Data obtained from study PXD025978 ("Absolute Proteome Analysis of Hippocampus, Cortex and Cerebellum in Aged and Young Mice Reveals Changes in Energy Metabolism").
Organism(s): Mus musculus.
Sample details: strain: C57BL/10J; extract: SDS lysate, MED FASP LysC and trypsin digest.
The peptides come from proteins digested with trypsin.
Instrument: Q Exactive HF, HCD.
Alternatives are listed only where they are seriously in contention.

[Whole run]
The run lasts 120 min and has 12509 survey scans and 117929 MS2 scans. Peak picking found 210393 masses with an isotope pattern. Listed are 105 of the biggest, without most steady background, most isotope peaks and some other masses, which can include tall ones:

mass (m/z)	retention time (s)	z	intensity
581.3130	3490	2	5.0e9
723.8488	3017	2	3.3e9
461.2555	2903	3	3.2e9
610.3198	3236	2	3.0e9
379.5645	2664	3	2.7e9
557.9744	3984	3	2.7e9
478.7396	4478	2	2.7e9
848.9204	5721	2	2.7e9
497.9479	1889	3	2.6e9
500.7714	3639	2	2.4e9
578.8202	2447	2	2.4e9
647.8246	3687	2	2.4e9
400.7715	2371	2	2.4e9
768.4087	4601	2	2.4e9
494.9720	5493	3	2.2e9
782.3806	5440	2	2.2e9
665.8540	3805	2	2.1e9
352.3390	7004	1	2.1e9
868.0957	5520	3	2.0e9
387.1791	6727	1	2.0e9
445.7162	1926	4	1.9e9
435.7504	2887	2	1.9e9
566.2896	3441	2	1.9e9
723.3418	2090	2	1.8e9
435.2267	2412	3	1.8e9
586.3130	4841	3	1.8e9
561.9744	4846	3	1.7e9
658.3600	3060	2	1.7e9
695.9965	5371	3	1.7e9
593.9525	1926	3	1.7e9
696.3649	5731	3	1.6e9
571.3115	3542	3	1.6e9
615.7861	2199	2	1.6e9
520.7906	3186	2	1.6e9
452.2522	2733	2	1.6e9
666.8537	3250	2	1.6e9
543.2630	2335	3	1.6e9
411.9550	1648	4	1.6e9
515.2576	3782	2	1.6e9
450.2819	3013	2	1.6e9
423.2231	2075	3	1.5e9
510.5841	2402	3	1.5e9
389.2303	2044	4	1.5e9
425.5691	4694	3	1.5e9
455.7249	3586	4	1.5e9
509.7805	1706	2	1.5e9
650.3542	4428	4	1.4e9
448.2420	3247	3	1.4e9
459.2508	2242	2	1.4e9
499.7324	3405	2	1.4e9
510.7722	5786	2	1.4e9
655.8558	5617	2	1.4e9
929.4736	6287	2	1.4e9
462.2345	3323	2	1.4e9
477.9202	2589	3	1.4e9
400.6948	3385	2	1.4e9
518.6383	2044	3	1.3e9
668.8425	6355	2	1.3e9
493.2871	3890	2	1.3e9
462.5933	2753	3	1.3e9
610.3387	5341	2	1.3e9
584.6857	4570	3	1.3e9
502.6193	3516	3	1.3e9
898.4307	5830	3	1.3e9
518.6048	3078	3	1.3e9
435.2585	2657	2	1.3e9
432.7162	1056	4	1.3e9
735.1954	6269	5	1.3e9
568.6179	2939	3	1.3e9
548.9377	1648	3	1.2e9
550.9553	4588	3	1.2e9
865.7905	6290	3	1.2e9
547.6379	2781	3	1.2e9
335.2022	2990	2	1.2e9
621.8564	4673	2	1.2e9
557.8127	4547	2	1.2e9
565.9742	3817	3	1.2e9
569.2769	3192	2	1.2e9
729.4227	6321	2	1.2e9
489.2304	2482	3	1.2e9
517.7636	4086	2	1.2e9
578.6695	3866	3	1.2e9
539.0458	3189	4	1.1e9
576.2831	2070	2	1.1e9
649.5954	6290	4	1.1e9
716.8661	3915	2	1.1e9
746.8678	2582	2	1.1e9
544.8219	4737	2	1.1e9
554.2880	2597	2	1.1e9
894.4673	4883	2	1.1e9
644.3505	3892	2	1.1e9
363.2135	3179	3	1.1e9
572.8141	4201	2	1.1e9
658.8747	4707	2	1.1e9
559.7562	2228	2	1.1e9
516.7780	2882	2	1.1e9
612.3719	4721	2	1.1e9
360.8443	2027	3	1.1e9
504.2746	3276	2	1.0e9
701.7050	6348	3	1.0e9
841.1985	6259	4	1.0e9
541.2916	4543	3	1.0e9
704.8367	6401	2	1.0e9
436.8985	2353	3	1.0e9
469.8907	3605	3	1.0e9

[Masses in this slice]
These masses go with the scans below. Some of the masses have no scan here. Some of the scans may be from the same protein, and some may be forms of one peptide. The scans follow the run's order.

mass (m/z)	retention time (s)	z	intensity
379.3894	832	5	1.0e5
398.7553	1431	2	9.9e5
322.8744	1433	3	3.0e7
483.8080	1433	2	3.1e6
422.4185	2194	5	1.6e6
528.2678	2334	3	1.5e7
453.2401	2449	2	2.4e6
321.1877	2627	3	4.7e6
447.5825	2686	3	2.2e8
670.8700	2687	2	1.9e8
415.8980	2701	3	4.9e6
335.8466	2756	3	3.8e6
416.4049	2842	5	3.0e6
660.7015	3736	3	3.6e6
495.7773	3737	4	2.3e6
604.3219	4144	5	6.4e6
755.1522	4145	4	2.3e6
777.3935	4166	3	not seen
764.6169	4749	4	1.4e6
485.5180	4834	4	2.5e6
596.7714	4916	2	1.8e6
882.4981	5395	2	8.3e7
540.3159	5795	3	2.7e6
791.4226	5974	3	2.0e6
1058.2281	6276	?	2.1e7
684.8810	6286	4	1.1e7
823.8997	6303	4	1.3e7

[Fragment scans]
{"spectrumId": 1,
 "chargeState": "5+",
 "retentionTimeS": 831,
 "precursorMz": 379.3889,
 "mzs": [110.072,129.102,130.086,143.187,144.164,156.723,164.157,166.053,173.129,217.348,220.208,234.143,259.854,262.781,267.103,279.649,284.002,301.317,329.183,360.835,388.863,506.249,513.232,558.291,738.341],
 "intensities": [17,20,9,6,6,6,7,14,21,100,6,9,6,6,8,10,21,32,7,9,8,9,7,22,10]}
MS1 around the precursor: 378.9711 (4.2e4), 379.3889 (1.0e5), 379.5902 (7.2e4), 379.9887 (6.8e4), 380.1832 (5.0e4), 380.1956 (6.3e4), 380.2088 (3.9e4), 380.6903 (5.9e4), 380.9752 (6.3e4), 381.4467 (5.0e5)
Ions assigned: no assignments
Call: not identified

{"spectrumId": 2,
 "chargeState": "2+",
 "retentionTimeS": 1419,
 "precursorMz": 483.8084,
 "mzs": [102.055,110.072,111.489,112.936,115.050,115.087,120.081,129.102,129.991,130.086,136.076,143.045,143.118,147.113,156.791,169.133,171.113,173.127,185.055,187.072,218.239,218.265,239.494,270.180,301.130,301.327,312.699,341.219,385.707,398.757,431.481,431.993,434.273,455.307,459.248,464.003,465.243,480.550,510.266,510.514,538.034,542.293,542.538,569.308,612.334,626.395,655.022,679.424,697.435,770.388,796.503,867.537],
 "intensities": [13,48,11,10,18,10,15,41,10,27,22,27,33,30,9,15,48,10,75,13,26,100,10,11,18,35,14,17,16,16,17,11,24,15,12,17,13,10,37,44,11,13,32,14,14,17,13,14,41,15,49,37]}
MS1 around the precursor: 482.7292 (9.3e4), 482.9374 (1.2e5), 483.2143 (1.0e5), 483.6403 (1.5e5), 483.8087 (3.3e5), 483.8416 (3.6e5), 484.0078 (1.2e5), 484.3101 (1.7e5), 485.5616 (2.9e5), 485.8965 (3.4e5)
Ions assigned:
y1-H2O+ 129.102
y1-NH3+ 130.086
a2+ 143.118
y1+ 147.113
b2+ 171.113
b3+ 270.180
y3+ 341.219
y7++ 398.757
y8++ 434.273
b6+ 626.395
y6-H2O+ 679.424
y6+ 697.435
y7+ 796.503
y8+ 867.537
Call: VAVVRTPPK
Conf.: 0.95

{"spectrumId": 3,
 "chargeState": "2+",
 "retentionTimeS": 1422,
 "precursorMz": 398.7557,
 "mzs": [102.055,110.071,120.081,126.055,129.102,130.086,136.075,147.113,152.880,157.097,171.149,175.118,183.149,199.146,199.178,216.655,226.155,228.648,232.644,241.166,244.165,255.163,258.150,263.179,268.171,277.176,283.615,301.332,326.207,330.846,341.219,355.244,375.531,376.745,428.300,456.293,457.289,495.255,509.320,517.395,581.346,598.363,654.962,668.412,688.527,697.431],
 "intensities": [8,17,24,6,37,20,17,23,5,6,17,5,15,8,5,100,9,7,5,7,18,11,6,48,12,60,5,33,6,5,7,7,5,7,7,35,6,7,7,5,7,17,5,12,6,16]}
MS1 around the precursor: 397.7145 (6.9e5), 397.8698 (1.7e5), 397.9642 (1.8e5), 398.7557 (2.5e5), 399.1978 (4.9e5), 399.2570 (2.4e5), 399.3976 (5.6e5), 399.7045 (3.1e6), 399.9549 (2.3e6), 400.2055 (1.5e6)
Compared with scan 2, the neutral mass is about 170.11 Da lighter. Shared peaks include scan 2's y1+, y3+ and y6+. Shifted by that mass: scan 2's b6+ to 456.293 (b4+ here).
Ions assigned:
y1-H2O+ 129.102
y1-NH3+ 130.086
y1+ 147.113
a2+ 171.149
b2+ 199.146
y2-H2O+ 226.155
b4++ 228.648
y2+ 244.165
b5-H2O++ 268.171
b5++ 277.176
y3+ 341.219
b3+ 355.244
a4+ 428.300
b4+ 456.293
y5-NH3+ 581.346
y5+ 598.363
y6+ 697.431
Call: VVRTPPK
Conf.: 0.99

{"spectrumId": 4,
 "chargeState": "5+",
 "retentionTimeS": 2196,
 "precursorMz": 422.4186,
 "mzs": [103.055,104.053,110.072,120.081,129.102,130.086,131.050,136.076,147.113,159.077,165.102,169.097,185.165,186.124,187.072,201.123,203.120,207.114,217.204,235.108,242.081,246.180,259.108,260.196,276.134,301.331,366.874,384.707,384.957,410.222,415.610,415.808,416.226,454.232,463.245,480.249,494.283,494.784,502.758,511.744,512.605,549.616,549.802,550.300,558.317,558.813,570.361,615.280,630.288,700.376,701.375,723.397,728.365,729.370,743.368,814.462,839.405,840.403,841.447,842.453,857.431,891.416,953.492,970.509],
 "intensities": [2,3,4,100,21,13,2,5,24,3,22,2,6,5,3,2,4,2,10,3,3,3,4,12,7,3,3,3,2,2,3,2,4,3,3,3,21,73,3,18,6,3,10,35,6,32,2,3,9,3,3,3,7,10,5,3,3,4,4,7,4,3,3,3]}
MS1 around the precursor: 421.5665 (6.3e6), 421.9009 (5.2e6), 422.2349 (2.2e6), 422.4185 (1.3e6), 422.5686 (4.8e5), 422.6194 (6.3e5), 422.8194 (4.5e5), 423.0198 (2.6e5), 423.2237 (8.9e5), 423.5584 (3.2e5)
Ions assigned:
imm(M) 104.053
imm(H) 110.072
imm(F) 120.081
y1-H2O+ 129.102
y1-NH3+ 130.086
y1+ 147.113
a2+ 186.124
y4+ 463.245
y12+++ 480.249
y13+++ 512.605
y6+ 723.397
Call: NVMVEPHRHEGVFICRGK
Conf.: 0.90

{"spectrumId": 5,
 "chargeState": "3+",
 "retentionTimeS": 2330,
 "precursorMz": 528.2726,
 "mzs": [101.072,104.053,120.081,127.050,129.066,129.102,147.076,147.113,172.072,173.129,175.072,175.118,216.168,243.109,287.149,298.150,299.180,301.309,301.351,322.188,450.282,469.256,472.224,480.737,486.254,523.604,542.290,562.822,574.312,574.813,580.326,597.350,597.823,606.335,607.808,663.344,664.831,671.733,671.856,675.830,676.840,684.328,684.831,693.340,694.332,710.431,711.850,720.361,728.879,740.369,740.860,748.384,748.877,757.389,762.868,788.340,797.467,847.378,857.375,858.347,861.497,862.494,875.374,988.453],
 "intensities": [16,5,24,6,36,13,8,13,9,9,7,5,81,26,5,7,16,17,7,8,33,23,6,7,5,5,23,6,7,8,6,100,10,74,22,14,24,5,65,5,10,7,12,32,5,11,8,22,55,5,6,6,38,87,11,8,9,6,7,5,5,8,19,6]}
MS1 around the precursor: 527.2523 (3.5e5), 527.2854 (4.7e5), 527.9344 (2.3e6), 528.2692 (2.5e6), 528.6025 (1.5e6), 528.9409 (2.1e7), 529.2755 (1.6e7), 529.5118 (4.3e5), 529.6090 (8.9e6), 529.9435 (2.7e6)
Ions assigned: no assignments
Call: unidentified

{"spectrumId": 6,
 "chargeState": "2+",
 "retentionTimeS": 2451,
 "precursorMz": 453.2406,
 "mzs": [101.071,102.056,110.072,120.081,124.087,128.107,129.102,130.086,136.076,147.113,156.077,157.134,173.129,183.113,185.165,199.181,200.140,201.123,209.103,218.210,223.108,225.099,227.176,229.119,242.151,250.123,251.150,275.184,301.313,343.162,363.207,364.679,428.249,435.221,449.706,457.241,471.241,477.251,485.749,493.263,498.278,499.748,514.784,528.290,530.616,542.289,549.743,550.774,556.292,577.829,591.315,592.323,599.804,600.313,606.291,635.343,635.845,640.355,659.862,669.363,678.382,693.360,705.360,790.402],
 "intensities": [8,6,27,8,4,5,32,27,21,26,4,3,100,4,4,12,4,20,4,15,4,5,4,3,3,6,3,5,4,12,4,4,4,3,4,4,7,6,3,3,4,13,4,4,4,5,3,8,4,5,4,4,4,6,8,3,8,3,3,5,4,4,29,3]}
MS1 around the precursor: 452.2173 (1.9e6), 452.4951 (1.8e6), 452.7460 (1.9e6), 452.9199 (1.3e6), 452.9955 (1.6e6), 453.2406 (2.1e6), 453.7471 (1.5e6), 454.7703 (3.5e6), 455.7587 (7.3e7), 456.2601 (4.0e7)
Ions assigned:
imm(E) 102.056
y1-H2O+ 129.102
y1-NH3+ 130.086
y1+ 147.113
a2+ 173.129
b2-H2O+ 183.113
b2+ 201.123
internal VE 229.119
y2+ 250.123
internal VEN 343.162
y3+ 363.207
y4+ 477.251
y5+ 606.291
y6+ 705.360
Call: TVVENICK
Conf.: 0.99

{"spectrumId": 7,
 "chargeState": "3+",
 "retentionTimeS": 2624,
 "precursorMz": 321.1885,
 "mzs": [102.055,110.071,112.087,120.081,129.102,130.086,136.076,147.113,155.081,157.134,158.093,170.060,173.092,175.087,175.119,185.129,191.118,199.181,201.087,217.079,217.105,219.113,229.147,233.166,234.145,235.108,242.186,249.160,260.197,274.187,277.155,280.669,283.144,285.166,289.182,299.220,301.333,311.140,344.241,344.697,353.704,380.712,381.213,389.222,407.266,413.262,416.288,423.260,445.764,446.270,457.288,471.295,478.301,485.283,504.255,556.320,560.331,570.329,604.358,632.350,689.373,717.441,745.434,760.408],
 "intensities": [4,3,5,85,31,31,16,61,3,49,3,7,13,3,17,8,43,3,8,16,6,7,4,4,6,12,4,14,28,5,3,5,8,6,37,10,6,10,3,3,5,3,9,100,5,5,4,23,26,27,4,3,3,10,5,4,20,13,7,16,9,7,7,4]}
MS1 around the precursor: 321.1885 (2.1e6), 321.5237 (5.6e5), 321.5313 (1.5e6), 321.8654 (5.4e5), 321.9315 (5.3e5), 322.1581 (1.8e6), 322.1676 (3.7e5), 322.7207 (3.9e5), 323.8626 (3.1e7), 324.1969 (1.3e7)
Ions assigned:
imm(E) 102.055
imm(R-NH3) 112.087
imm(F) 120.081
a2+ 157.134
y1-NH3+ 158.093
internal AE-CO 173.092
y1+ 175.119
b2+ 185.129
internal AE 201.087
y2+ 274.187
y4-NH3++ 280.669
y4++ 289.182
b6++ 344.697
y5++ 353.704
y6-NH3++ 380.712
y6++ 389.222
y3-NH3+ 413.262
y7++ 445.764
internal AEFR 504.255
y4-NH3+ 560.331
y5-NH3+ 689.373
y6-NH3+ 760.408
Call: ALAEFRVR
Conf.: 0.90
Likely also present: AGRISAFLK (3+), giving y1+ 147.113, y2+ 260.197, b3+ 285.166, y3+ 407.266, y4+ 478.301, b5+ 485.283, b6+ 556.320

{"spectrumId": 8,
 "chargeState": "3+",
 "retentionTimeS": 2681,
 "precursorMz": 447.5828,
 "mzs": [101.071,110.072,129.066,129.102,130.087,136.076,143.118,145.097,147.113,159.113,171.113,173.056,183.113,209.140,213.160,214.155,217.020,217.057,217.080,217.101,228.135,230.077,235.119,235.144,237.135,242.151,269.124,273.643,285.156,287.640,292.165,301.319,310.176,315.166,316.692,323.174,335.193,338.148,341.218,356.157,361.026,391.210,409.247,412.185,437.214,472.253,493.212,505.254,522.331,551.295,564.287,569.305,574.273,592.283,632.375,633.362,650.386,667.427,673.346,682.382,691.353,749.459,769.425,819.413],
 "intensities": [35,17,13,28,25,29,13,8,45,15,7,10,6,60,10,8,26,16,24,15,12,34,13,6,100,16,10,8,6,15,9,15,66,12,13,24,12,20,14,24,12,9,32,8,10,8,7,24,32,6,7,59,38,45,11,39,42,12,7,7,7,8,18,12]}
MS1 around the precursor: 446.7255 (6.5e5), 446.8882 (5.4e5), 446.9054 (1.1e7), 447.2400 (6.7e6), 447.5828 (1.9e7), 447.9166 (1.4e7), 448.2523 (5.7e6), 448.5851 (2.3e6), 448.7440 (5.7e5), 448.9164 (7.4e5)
Ions assigned:
imm(Q) 101.071
imm(H) 110.072
y1-H2O+ 129.102
y1-NH3+ 130.087
imm(Y) 136.076
y1+ 147.113
a2+ 209.140
internal IV 213.160
internal QI-CO 214.155
internal VQ 228.135
b2+ 237.135
internal QI 242.151
internal PGGG 269.124
b7-H2O++ 287.640
y2-H2O+ 292.165
y2+ 310.176
internal SVQ 315.166
internal VQI 341.218
internal PGGGS 356.157
b4+ 391.210
y3+ 409.247
b6+ 505.254
y4+ 522.331
a7+ 564.287
b7-H2O+ 574.273
b7+ 592.283
y5-NH3+ 633.362
y5+ 650.386
b8-H2O+ 673.346
b8+ 691.353
y6+ 749.459
b9+ 819.413
Call: HVPGGGSVQIVYK
Conf.: 0.99

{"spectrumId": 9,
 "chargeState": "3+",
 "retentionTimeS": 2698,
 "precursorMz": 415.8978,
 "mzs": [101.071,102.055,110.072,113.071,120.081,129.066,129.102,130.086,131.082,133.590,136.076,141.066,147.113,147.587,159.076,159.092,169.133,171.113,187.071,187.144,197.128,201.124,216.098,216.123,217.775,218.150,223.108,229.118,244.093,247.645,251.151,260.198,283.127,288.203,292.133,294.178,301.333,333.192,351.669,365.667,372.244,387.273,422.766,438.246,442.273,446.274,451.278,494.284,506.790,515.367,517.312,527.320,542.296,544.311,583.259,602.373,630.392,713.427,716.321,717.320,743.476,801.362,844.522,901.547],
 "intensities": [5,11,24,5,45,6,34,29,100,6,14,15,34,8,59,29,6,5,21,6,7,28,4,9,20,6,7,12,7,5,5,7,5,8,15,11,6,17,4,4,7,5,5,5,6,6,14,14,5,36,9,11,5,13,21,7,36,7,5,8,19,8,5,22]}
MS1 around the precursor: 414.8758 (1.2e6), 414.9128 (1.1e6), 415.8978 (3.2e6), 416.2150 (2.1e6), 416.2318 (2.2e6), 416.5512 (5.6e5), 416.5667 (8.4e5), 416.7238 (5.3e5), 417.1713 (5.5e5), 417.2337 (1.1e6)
Ions assigned:
internal AG-CO 101.071
imm(E) 102.055
internal AG 129.066
y1-H2O+ 129.102
y1-NH3+ 130.086
a2+ 131.082
b2-H2O+ 141.066
y1+ 147.113
b2+ 159.076
internal GE 187.071
internal LD-CO 201.124
b3+ 216.098
internal LD 229.118
internal GEG 244.093
y2+ 260.198
y6++ 372.244
y7++ 422.766
y8-H2O++ 442.273
y8++ 451.278
y9-H2O++ 506.790
y4+ 515.367
y10++ 544.311
y5+ 630.392
y6+ 743.476
y7+ 844.522
y8+ 901.547
Call: SAGEGTLDVRLK
Conf.: 0.99
Likely also present: RHSSDFALWK (3+), giving y2+ 333.192, y3+ 446.274, y4+ 517.312, b5+ 583.259, b7+ 801.362

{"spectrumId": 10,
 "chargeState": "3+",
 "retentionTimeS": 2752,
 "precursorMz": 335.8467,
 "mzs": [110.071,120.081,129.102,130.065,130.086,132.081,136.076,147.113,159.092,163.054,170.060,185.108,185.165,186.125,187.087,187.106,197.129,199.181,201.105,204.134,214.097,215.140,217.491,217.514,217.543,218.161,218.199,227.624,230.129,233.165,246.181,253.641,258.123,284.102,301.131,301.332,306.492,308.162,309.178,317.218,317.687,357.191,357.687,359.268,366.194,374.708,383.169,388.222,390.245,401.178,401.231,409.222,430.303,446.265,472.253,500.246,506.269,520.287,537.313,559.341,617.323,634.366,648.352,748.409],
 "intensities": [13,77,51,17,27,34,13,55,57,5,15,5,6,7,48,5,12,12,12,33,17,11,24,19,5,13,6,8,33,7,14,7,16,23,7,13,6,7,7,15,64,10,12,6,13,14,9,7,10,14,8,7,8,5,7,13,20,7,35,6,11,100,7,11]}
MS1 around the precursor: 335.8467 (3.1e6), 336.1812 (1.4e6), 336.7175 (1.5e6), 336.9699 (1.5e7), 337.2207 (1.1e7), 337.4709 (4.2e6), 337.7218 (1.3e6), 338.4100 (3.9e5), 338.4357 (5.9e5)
Ions assigned:
imm(F) 120.081
y1-H2O+ 129.102
y1-NH3+ 130.086
y1+ 147.113
imm(W) 159.092
a2+ 230.129
b2+ 258.123
internal WN 301.131
y5++ 317.687
y6-NH3++ 366.194
y6++ 374.708
y3+ 390.245
internal PFR 401.231
y4-NH3+ 520.287
y4+ 537.313
y5+ 634.366
y6+ 748.409
Call: AWNPFRSK
Conf.: 0.99

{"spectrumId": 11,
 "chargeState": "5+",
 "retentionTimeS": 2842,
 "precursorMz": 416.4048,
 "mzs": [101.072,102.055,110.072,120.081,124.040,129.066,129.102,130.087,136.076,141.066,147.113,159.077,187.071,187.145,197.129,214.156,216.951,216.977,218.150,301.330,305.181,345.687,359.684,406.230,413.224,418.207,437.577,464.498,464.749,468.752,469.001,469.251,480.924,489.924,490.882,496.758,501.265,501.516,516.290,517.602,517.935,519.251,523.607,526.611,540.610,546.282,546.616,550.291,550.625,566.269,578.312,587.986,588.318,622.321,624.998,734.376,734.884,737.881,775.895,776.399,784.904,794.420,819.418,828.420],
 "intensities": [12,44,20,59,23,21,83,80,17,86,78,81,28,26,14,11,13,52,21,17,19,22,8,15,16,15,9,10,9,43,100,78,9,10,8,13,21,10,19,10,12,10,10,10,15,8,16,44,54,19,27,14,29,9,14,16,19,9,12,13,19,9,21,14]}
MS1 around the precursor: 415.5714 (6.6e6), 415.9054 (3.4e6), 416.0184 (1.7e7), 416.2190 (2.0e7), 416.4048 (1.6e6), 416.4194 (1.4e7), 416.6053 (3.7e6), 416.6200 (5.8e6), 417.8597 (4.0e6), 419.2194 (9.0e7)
Ions assigned: no assignments
Call: no confident match

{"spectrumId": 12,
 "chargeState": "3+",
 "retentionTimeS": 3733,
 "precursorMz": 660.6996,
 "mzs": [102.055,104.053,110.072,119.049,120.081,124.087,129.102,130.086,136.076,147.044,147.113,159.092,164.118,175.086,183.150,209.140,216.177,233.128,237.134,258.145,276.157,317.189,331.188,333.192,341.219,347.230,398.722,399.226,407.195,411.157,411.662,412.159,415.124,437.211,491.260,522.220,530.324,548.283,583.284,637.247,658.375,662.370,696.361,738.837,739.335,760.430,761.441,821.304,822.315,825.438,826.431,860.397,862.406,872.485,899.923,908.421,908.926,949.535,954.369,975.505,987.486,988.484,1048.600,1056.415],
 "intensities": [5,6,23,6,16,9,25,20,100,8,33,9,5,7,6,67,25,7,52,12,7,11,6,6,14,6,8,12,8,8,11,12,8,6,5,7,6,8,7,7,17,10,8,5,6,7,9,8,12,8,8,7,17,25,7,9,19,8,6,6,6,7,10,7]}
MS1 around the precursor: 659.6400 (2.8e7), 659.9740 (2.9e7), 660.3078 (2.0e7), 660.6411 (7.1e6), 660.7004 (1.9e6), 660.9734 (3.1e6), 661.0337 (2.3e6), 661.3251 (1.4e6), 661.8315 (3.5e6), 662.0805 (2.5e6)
Relative to scan 8, the neutral mass is about 639.35 Da heavier. Recurring here: scan 8's b2+ and y1+. Moved by the same mass: that scan's y2+ to 949.535 (y8+ here), y3+ to 1048.600 (y9+ here).
Ions assigned:
imm(H) 110.072
y1-H2O+ 129.102
y1-NH3+ 130.086
imm(Y) 136.076
y1+ 147.113
a2+ 209.140
b2+ 237.134
internal VQI 341.219
y3+ 347.230
y6+ 658.375
y17++ 872.485
y8+ 949.535
y9+ 1048.600
Call: HVPGGGSVQIVYKPVDLSK
Conf.: 0.90

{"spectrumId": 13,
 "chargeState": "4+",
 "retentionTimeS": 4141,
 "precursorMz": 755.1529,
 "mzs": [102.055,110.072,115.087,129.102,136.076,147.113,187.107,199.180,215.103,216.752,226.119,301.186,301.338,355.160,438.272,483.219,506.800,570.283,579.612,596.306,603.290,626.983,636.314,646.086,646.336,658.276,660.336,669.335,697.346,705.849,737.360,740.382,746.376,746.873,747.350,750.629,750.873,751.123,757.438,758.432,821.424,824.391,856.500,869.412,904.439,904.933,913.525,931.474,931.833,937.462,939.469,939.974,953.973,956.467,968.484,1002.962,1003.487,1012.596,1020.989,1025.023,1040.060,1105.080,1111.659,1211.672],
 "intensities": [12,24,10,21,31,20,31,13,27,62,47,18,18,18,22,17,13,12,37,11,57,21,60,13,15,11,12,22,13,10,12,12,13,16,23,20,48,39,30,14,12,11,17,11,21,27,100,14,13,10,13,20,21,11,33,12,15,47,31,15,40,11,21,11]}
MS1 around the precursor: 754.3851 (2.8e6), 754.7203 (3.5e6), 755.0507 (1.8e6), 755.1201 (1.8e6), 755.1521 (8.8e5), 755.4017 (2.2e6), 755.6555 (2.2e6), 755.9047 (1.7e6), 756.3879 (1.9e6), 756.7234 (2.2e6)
Ions assigned:
imm(E) 102.055
imm(H) 110.072
y1-H2O+ 129.102
imm(Y) 136.076
y1+ 147.113
b2+ 226.119
b3+ 355.160
y4+ 438.272
b4+ 483.219
y9++ 506.800
b14+++ 579.612
b5+ 596.306
b15+++ 603.290
b16+++ 636.314
b17+++ 669.335
b6+ 697.346
y6+ 757.438
y14-H2O++ 758.432
y7+ 856.500
b15++ 904.439
b15++ isotope 904.933
y8+ 913.525
b8+ 939.469
b16++ 953.973
b17++ 1003.487
y9+ 1012.596
y18++ 1040.060
y10+ 1111.659
Call: PQEQLTLEPYERDHAVVVGVYRPPPK
Conf.: 0.99

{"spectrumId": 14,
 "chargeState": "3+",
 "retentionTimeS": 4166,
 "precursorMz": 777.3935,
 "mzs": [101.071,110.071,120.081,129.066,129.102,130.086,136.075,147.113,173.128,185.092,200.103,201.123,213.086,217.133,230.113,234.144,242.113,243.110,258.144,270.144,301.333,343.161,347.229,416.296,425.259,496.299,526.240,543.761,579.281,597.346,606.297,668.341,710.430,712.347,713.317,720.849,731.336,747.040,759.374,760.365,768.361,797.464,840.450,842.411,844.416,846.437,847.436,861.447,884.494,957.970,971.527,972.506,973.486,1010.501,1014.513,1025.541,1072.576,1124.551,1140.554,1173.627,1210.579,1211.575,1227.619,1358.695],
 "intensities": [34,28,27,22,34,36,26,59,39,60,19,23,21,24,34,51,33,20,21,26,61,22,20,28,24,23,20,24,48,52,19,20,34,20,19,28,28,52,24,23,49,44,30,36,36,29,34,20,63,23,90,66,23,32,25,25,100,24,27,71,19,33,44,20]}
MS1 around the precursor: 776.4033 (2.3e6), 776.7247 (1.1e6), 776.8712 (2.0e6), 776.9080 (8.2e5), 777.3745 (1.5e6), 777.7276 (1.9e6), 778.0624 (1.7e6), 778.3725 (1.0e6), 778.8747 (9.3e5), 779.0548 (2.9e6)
Ions assigned:
imm(Q) 101.071
imm(H) 110.071
imm(F) 120.081
a2+ 217.133
internal AGT 230.113
y3+ 425.259
y4+ 496.299
y5+ 597.346
y6+ 710.430
b7+ 731.336
y7+ 797.464
b8+ 844.416
y8+ 884.494
y9+ 971.527
y10+ 1072.576
y11+ 1173.627
y13+ 1358.695
Call: FPEQAGTLQNATTSSSLTAHLR
Conf.: 0.99

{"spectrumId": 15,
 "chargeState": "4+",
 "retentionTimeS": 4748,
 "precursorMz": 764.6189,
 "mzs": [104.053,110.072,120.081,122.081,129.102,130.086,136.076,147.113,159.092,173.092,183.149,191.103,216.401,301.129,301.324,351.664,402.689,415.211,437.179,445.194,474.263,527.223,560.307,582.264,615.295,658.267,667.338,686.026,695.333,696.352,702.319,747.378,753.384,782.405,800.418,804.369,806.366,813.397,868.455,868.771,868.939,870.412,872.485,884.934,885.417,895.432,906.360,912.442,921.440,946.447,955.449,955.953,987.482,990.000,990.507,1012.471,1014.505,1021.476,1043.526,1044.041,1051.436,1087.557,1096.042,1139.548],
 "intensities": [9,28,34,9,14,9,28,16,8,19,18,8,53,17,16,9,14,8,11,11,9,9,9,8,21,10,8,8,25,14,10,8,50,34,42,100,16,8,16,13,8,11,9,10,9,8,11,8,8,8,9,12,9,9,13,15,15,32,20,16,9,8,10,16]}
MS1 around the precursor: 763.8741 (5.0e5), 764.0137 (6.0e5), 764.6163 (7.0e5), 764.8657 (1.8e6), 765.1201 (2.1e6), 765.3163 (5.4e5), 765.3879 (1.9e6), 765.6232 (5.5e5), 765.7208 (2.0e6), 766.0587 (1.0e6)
Ions assigned:
imm(M) 104.053
imm(H) 110.072
y1-H2O+ 129.102
y1-NH3+ 130.086
imm(Y) 136.076
y1+ 147.113
imm(W) 159.092
b2+ 301.129
b6++ 351.664
y6++ 402.689
y3+ 415.211
y4-NH3+ 527.223
internal PYEHM 658.267
b6+ 702.319
y6+ 804.369
b13++ 813.397
b14++ 870.412
b16-H2O++ 955.449
b16-H2O++ isotope 955.953
b17-H2O++ 1012.471
y8+ 1014.505
b17++ 1021.476
Call: HYSNISPVQIHWYNTSNPLPYEHMK
Conf.: 0.90

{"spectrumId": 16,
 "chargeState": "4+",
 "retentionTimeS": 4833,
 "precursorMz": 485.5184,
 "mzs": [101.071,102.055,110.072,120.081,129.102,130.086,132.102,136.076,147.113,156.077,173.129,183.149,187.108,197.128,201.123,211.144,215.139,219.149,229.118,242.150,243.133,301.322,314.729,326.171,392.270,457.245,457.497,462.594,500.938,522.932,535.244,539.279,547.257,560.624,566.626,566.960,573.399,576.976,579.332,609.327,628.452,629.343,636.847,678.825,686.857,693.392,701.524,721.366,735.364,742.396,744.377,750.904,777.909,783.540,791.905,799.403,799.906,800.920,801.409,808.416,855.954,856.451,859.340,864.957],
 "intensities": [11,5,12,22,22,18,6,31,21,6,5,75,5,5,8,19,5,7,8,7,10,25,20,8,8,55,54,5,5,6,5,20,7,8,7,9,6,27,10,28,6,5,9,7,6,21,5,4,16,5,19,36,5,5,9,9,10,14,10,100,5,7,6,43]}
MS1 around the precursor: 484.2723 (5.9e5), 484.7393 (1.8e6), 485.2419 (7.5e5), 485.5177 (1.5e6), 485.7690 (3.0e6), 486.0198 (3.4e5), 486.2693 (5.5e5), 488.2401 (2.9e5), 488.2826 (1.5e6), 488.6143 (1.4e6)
Ions assigned:
imm(E) 102.055
y1-H2O+ 129.102
y1-NH3+ 130.086
y1+ 147.113
a2+ 183.149
internal LD-CO 201.123
b2+ 211.144
internal LD 229.118
y5++ 314.729
internal PLD 326.171
y15++++ 457.245
y15++++ isotope 457.497
y11+++ 462.594
y12+++ 500.938
b13+++ 522.932
y13+++ 539.279
b14+++ 560.624
y14+++ 576.976
y9++ 579.332
y15+++ 609.327
y5+ 628.452
y10++ 636.847
y11++ 693.392
y12-NH3++ 742.396
y12++ 750.904
y13-H2O++ 799.403
y13-NH3++ 799.906
y13++ 808.416
y14-H2O++ 855.954
y14-NH3++ 856.451
y14++ 864.957
Call: LPLDDLDREDEVRLLK
Conf.: 0.99

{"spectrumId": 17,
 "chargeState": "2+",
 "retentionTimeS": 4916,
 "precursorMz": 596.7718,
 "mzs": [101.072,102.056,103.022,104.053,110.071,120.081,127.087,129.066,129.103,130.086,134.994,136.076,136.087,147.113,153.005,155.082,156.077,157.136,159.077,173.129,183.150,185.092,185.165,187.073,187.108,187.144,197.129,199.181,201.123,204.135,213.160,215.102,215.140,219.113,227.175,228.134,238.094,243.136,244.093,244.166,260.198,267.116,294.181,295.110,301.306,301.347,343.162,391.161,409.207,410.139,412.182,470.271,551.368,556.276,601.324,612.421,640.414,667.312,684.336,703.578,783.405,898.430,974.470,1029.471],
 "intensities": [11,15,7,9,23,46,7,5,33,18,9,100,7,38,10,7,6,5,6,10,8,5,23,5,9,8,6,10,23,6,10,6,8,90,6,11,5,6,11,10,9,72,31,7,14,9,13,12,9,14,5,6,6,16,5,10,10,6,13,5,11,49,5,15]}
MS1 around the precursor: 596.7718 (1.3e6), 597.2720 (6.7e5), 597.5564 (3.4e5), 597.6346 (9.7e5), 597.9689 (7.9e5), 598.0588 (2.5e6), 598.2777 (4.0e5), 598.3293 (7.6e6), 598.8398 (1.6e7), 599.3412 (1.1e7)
Ions assigned:
imm(Q) 101.072
imm(M) 104.053
imm(F) 120.081
y1-H2O+ 129.103
y1-NH3+ 130.086
imm(Y) 136.076
y1+ 147.113
internal DV-CO 187.108
internal DV 215.102
internal VQ 228.134
a2+ 267.116
y2+ 294.181
b2+ 295.110
internal DVQ 343.162
internal QFD 391.161
y3+ 409.207
b3+ 410.139
y4+ 556.276
y5-NH3+ 667.312
y5+ 684.336
y6+ 783.405
y7+ 898.430
y8+ 1029.471
Call: YMDVQFDFK
Conf.: 0.99

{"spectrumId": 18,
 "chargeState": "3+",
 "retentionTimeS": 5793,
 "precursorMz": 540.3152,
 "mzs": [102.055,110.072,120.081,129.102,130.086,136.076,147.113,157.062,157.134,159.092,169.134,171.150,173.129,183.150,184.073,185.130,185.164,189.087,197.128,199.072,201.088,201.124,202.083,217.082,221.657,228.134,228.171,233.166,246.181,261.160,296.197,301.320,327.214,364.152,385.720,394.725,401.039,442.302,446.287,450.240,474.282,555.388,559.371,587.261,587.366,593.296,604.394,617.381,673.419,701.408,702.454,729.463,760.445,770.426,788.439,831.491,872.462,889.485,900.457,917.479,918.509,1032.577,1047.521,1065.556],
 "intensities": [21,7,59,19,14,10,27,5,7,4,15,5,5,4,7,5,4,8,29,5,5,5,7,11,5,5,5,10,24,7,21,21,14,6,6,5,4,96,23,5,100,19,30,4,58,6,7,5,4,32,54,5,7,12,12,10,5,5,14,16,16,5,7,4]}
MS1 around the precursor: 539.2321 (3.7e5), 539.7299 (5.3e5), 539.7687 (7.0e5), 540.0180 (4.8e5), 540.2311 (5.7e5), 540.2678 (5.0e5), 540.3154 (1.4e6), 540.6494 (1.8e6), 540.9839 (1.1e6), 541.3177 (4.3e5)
Ions assigned:
imm(E) 102.055
imm(F) 120.081
y1-H2O+ 129.102
y1-NH3+ 130.086
y1+ 147.113
internal PV-CO 169.134
y3++ 173.129
internal NS-H2O 184.073
internal SE-CO 189.087
internal PV 197.128
internal SE-H2O 199.072
internal NS 202.083
internal SE 217.082
y4++ 221.657
internal IN 228.134
y2-H2O+ 228.171
internal LF-CO 233.166
y2+ 246.181
internal LF 261.160
internal PVV 296.197
b3+ 327.214
internal SEF 364.152
b7-H2O++ 385.720
b7++ 394.725
y4+ 442.302
a4+ 446.287
b8-H2O++ 450.240
b4+ 474.282
y5+ 555.388
a5+ 559.371
b5+ 587.366
a6+ 673.419
b6+ 701.408
y6+ 702.454
a7+ 760.445
b7-H2O+ 770.426
b7+ 788.439
y7+ 831.491
a8+ 889.485
b8-NH3+ 900.457
b8+ 917.479
y9+ 1032.577
b9-NH3+ 1047.521
Call: RGLFINSEFLPVVK
Conf.: 0.99

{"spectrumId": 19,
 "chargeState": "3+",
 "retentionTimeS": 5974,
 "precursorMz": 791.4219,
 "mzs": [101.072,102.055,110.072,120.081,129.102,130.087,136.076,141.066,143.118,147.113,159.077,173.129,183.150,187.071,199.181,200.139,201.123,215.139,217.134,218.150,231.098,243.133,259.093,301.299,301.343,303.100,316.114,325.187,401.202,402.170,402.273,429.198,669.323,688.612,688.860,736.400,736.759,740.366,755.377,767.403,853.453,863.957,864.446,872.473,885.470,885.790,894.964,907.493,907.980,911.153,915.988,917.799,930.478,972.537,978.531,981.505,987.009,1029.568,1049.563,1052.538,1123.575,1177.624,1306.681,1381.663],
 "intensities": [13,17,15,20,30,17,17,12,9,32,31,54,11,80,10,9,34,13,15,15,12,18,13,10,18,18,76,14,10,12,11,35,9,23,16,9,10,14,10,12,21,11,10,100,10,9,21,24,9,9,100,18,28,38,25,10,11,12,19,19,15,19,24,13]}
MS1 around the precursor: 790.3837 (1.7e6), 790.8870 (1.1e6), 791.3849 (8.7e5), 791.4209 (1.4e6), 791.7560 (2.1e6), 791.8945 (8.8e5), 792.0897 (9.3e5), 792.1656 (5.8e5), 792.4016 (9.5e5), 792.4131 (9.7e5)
Ions assigned:
imm(Q) 101.072
imm(E) 102.055
y1-H2O+ 129.102
y1-NH3+ 130.087
imm(Y) 136.076
y1+ 147.113
a2+ 159.077
b2+ 187.071
y2-H2O+ 200.139
y2-NH3+ 201.123
internal EL-CO 215.139
y2+ 218.150
internal EE-CO 231.098
internal EL 243.133
internal EE 259.093
b3+ 316.114
internal PLN 325.187
a4+ 401.202
y4+ 402.273
b4+ 429.198
y14++ 767.403
y16-NH3++ 863.957
y16++ 872.473
y8+ 907.493
y17++ 915.988
y18++ 972.537
y9+ 978.531
y10+ 1049.563
y11+ 1177.624
y12+ 1306.681
Call: GEELLSPLNLEQAAYARDALAK
Conf.: 0.99
Likely also present: TVEEAAQLALDYMK (2+), giving y5+ 669.323, y6+ 740.366, y7+ 853.453, y8+ 981.505, y9+ 1052.538, y10+ 1123.575, y12+ 1381.663

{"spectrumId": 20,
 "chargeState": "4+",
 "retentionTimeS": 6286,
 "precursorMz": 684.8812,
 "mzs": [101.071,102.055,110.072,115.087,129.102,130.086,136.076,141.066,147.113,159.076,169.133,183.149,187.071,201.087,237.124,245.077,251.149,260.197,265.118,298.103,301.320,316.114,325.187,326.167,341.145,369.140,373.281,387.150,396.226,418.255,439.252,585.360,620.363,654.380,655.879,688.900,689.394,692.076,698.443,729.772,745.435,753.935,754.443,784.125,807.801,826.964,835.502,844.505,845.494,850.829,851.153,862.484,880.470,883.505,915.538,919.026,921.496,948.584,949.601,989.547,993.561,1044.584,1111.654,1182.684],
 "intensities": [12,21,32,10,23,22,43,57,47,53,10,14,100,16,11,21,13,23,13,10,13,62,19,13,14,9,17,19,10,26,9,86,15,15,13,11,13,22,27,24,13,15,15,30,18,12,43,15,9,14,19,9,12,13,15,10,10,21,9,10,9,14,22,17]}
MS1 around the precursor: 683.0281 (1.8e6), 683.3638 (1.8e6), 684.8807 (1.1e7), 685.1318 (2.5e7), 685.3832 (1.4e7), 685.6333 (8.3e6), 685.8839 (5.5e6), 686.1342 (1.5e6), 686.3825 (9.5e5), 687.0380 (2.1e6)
Ions assigned:
imm(Q) 101.071
imm(E) 102.055
imm(H) 110.072
y1-H2O+ 129.102
y1-NH3+ 130.086
imm(Y) 136.076
y1+ 147.113
a2+ 159.076
b2+ 187.071
internal EA 201.087
internal DE 245.077
internal LH 251.149
y2+ 260.197
b3-H2O+ 298.103
b3+ 316.114
internal PVQ 325.187
b4-H2O+ 369.140
y3+ 373.281
b4+ 387.150
internal APVQ 396.226
y7++ 418.255
internal IPDI 439.252
y5+ 585.360
y18+++ 654.380
y11++ 655.879
y19+++ 692.076
y6+ 698.443
y20+++ 729.772
y13++ 753.935
y13++ isotope 754.443
y21+++ 784.125
y22+++ 807.801
y7+ 835.502
y8+ 948.584
y9+ 1111.654
y10+ 1182.684
Call: ADEAYLIGRGLAPVQAYLHIPDIIK
Conf.: 0.99

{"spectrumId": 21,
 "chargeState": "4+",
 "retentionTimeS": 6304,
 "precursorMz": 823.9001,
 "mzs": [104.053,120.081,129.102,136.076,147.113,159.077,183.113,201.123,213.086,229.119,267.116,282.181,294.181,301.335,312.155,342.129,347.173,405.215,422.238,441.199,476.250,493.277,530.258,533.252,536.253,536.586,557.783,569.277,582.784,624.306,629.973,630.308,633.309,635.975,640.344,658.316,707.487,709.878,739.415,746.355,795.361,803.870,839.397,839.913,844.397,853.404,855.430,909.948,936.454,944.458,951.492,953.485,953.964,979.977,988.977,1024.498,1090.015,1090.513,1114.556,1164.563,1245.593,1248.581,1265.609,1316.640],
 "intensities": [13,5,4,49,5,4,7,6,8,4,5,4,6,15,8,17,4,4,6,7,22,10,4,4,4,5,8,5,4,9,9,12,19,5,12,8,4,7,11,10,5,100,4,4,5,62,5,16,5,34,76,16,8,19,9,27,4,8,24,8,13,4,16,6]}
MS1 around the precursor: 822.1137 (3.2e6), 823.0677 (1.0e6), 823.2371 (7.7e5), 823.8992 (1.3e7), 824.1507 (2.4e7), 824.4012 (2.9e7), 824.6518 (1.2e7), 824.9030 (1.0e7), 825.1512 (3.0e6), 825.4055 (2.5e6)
Ions assigned:
imm(M) 104.053
imm(F) 120.081
y1-H2O+ 129.102
imm(Y) 136.076
y1+ 147.113
internal SA 159.077
a2+ 201.123
internal PD 213.086
b2+ 229.119
y2+ 294.181
internal PDV 312.155
internal PED 342.129
internal FAQ 347.173
y3-NH3+ 405.215
y3+ 422.238
internal PEDV 441.199
y8++ 476.250
y4+ 493.277
internal PDVFA 530.258
b9++ 533.252
b14+++ 536.253
b14+++ isotope 536.586
y9++ 557.783
b15+++ 569.277
b10++ 582.784
b11-H2O++ 624.306
b11++ 633.309
b17+++ 635.975
y5+ 640.344
internal PDVFAQ 658.316
y6+ 739.415
b13++ 746.355
b14-NH3++ 795.361
b14++ 803.870
b15-H2O++ 844.397
b15++ 853.404
b16++ 909.948
b8+ 936.454
b17-H2O++ 944.458
y8+ 951.492
b18-H2O++ 979.977
b18++ 988.977
b19++ 1024.498
b20++ 1090.015
b20++ isotope 1090.513
y9+ 1114.556
b10+ 1164.563
y10+ 1245.593
b11-NH3+ 1248.581
b11+ 1265.609
y11+ 1316.640
Call: DLIDRHGEEVTPEDVLSAAMYPDVFAQFK
Conf.: 0.99

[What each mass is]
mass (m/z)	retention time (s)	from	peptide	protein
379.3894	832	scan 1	unassigned	-
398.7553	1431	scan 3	VVRTPPK	Mapt
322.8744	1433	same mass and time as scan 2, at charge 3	VAVVRTPPK	Mapt
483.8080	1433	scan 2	VAVVRTPPK	Mapt
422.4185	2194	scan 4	NVMVEPHRHEGVFICRGK	Fbl
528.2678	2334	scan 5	unassigned	-
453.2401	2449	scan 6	TVVENICK	Nup107
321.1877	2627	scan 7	ALAEFRVR	Pc
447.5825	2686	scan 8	HVPGGGSVQIVYK	Mapt
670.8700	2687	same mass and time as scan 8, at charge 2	HVPGGGSVQIVYK	Mapt
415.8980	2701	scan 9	SAGEGTLDVRLK	Lrrfip1 (or a close relative)
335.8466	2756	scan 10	AWNPFRSK	Fbl
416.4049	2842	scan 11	unassigned	-
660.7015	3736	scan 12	HVPGGGSVQIVYKPVDLSK	Mapt
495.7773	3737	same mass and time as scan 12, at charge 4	HVPGGGSVQIVYKPVDLSK	Mapt
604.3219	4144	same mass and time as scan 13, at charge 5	PQEQLTLEPYERDHAVVVGVYRPPPK	Fbl (or a close relative)
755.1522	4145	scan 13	PQEQLTLEPYERDHAVVVGVYRPPPK	Fbl (or a close relative)
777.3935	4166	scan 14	FPEQAGTLQNATTSSSLTAHLR	Anapc1
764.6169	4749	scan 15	HYSNISPVQIHWYNTSNPLPYEHMK	Ddhd1
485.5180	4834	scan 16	LPLDDLDREDEVRLLK	Nup107
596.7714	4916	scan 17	YMDVQFDFK	Myo1c
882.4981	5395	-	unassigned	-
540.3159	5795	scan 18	RGLFINSEFLPVVK	Anapc1
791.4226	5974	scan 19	GEELLSPLNLEQAAYARDALAK	Myo1c
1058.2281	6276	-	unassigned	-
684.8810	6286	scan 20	ADEAYLIGRGLAPVQAYLHIPDIIK	Pc
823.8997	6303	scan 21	DLIDRHGEEVTPEDVLSAAMYPDVFAQFK	Pc

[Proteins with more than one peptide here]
- Scans 2, 3, 8 and 12: 4 peptides of Microtubule-associated protein tau (Mapt, P10637). These scans cover residues 518-526 and 591-609 of its 733 residues.
- Scans 4, 10 and 13: 3 peptides of rRNA 2'-O-methyltransferase fibrillarin (Fbl, P35550). These scans cover residues 91-108, 142-149 and 299-324 of its 327 residues. 1 of the peptides could also come from a close relative.
- Scans 6 and 16: 2 peptides of Nuclear pore complex protein Nup107 (Nup107, Q8BH74). These scans cover residues 334-349 and 639-646 of its 926 residues.
- Scans 7, 20 and 21: 3 peptides of Pyruvate carboxylase, mitochondrial (Pc, Q05920). These scans cover residues 80-104, 446-453 and 993-1021 of its 1178 residues.
- Scans 14 and 18: 2 peptides of Anaphase-promoting complex subunit 1 (Anapc1, P53995). These scans cover residues 285-306 and 1836-1849 of its 1944 residues.
- Scans 17 and 19: 2 peptides of Unconventional myosin-Ic (Myo1c, Q9WTI7). These scans cover residues 201-209 and 362-383 of its 1063 residues.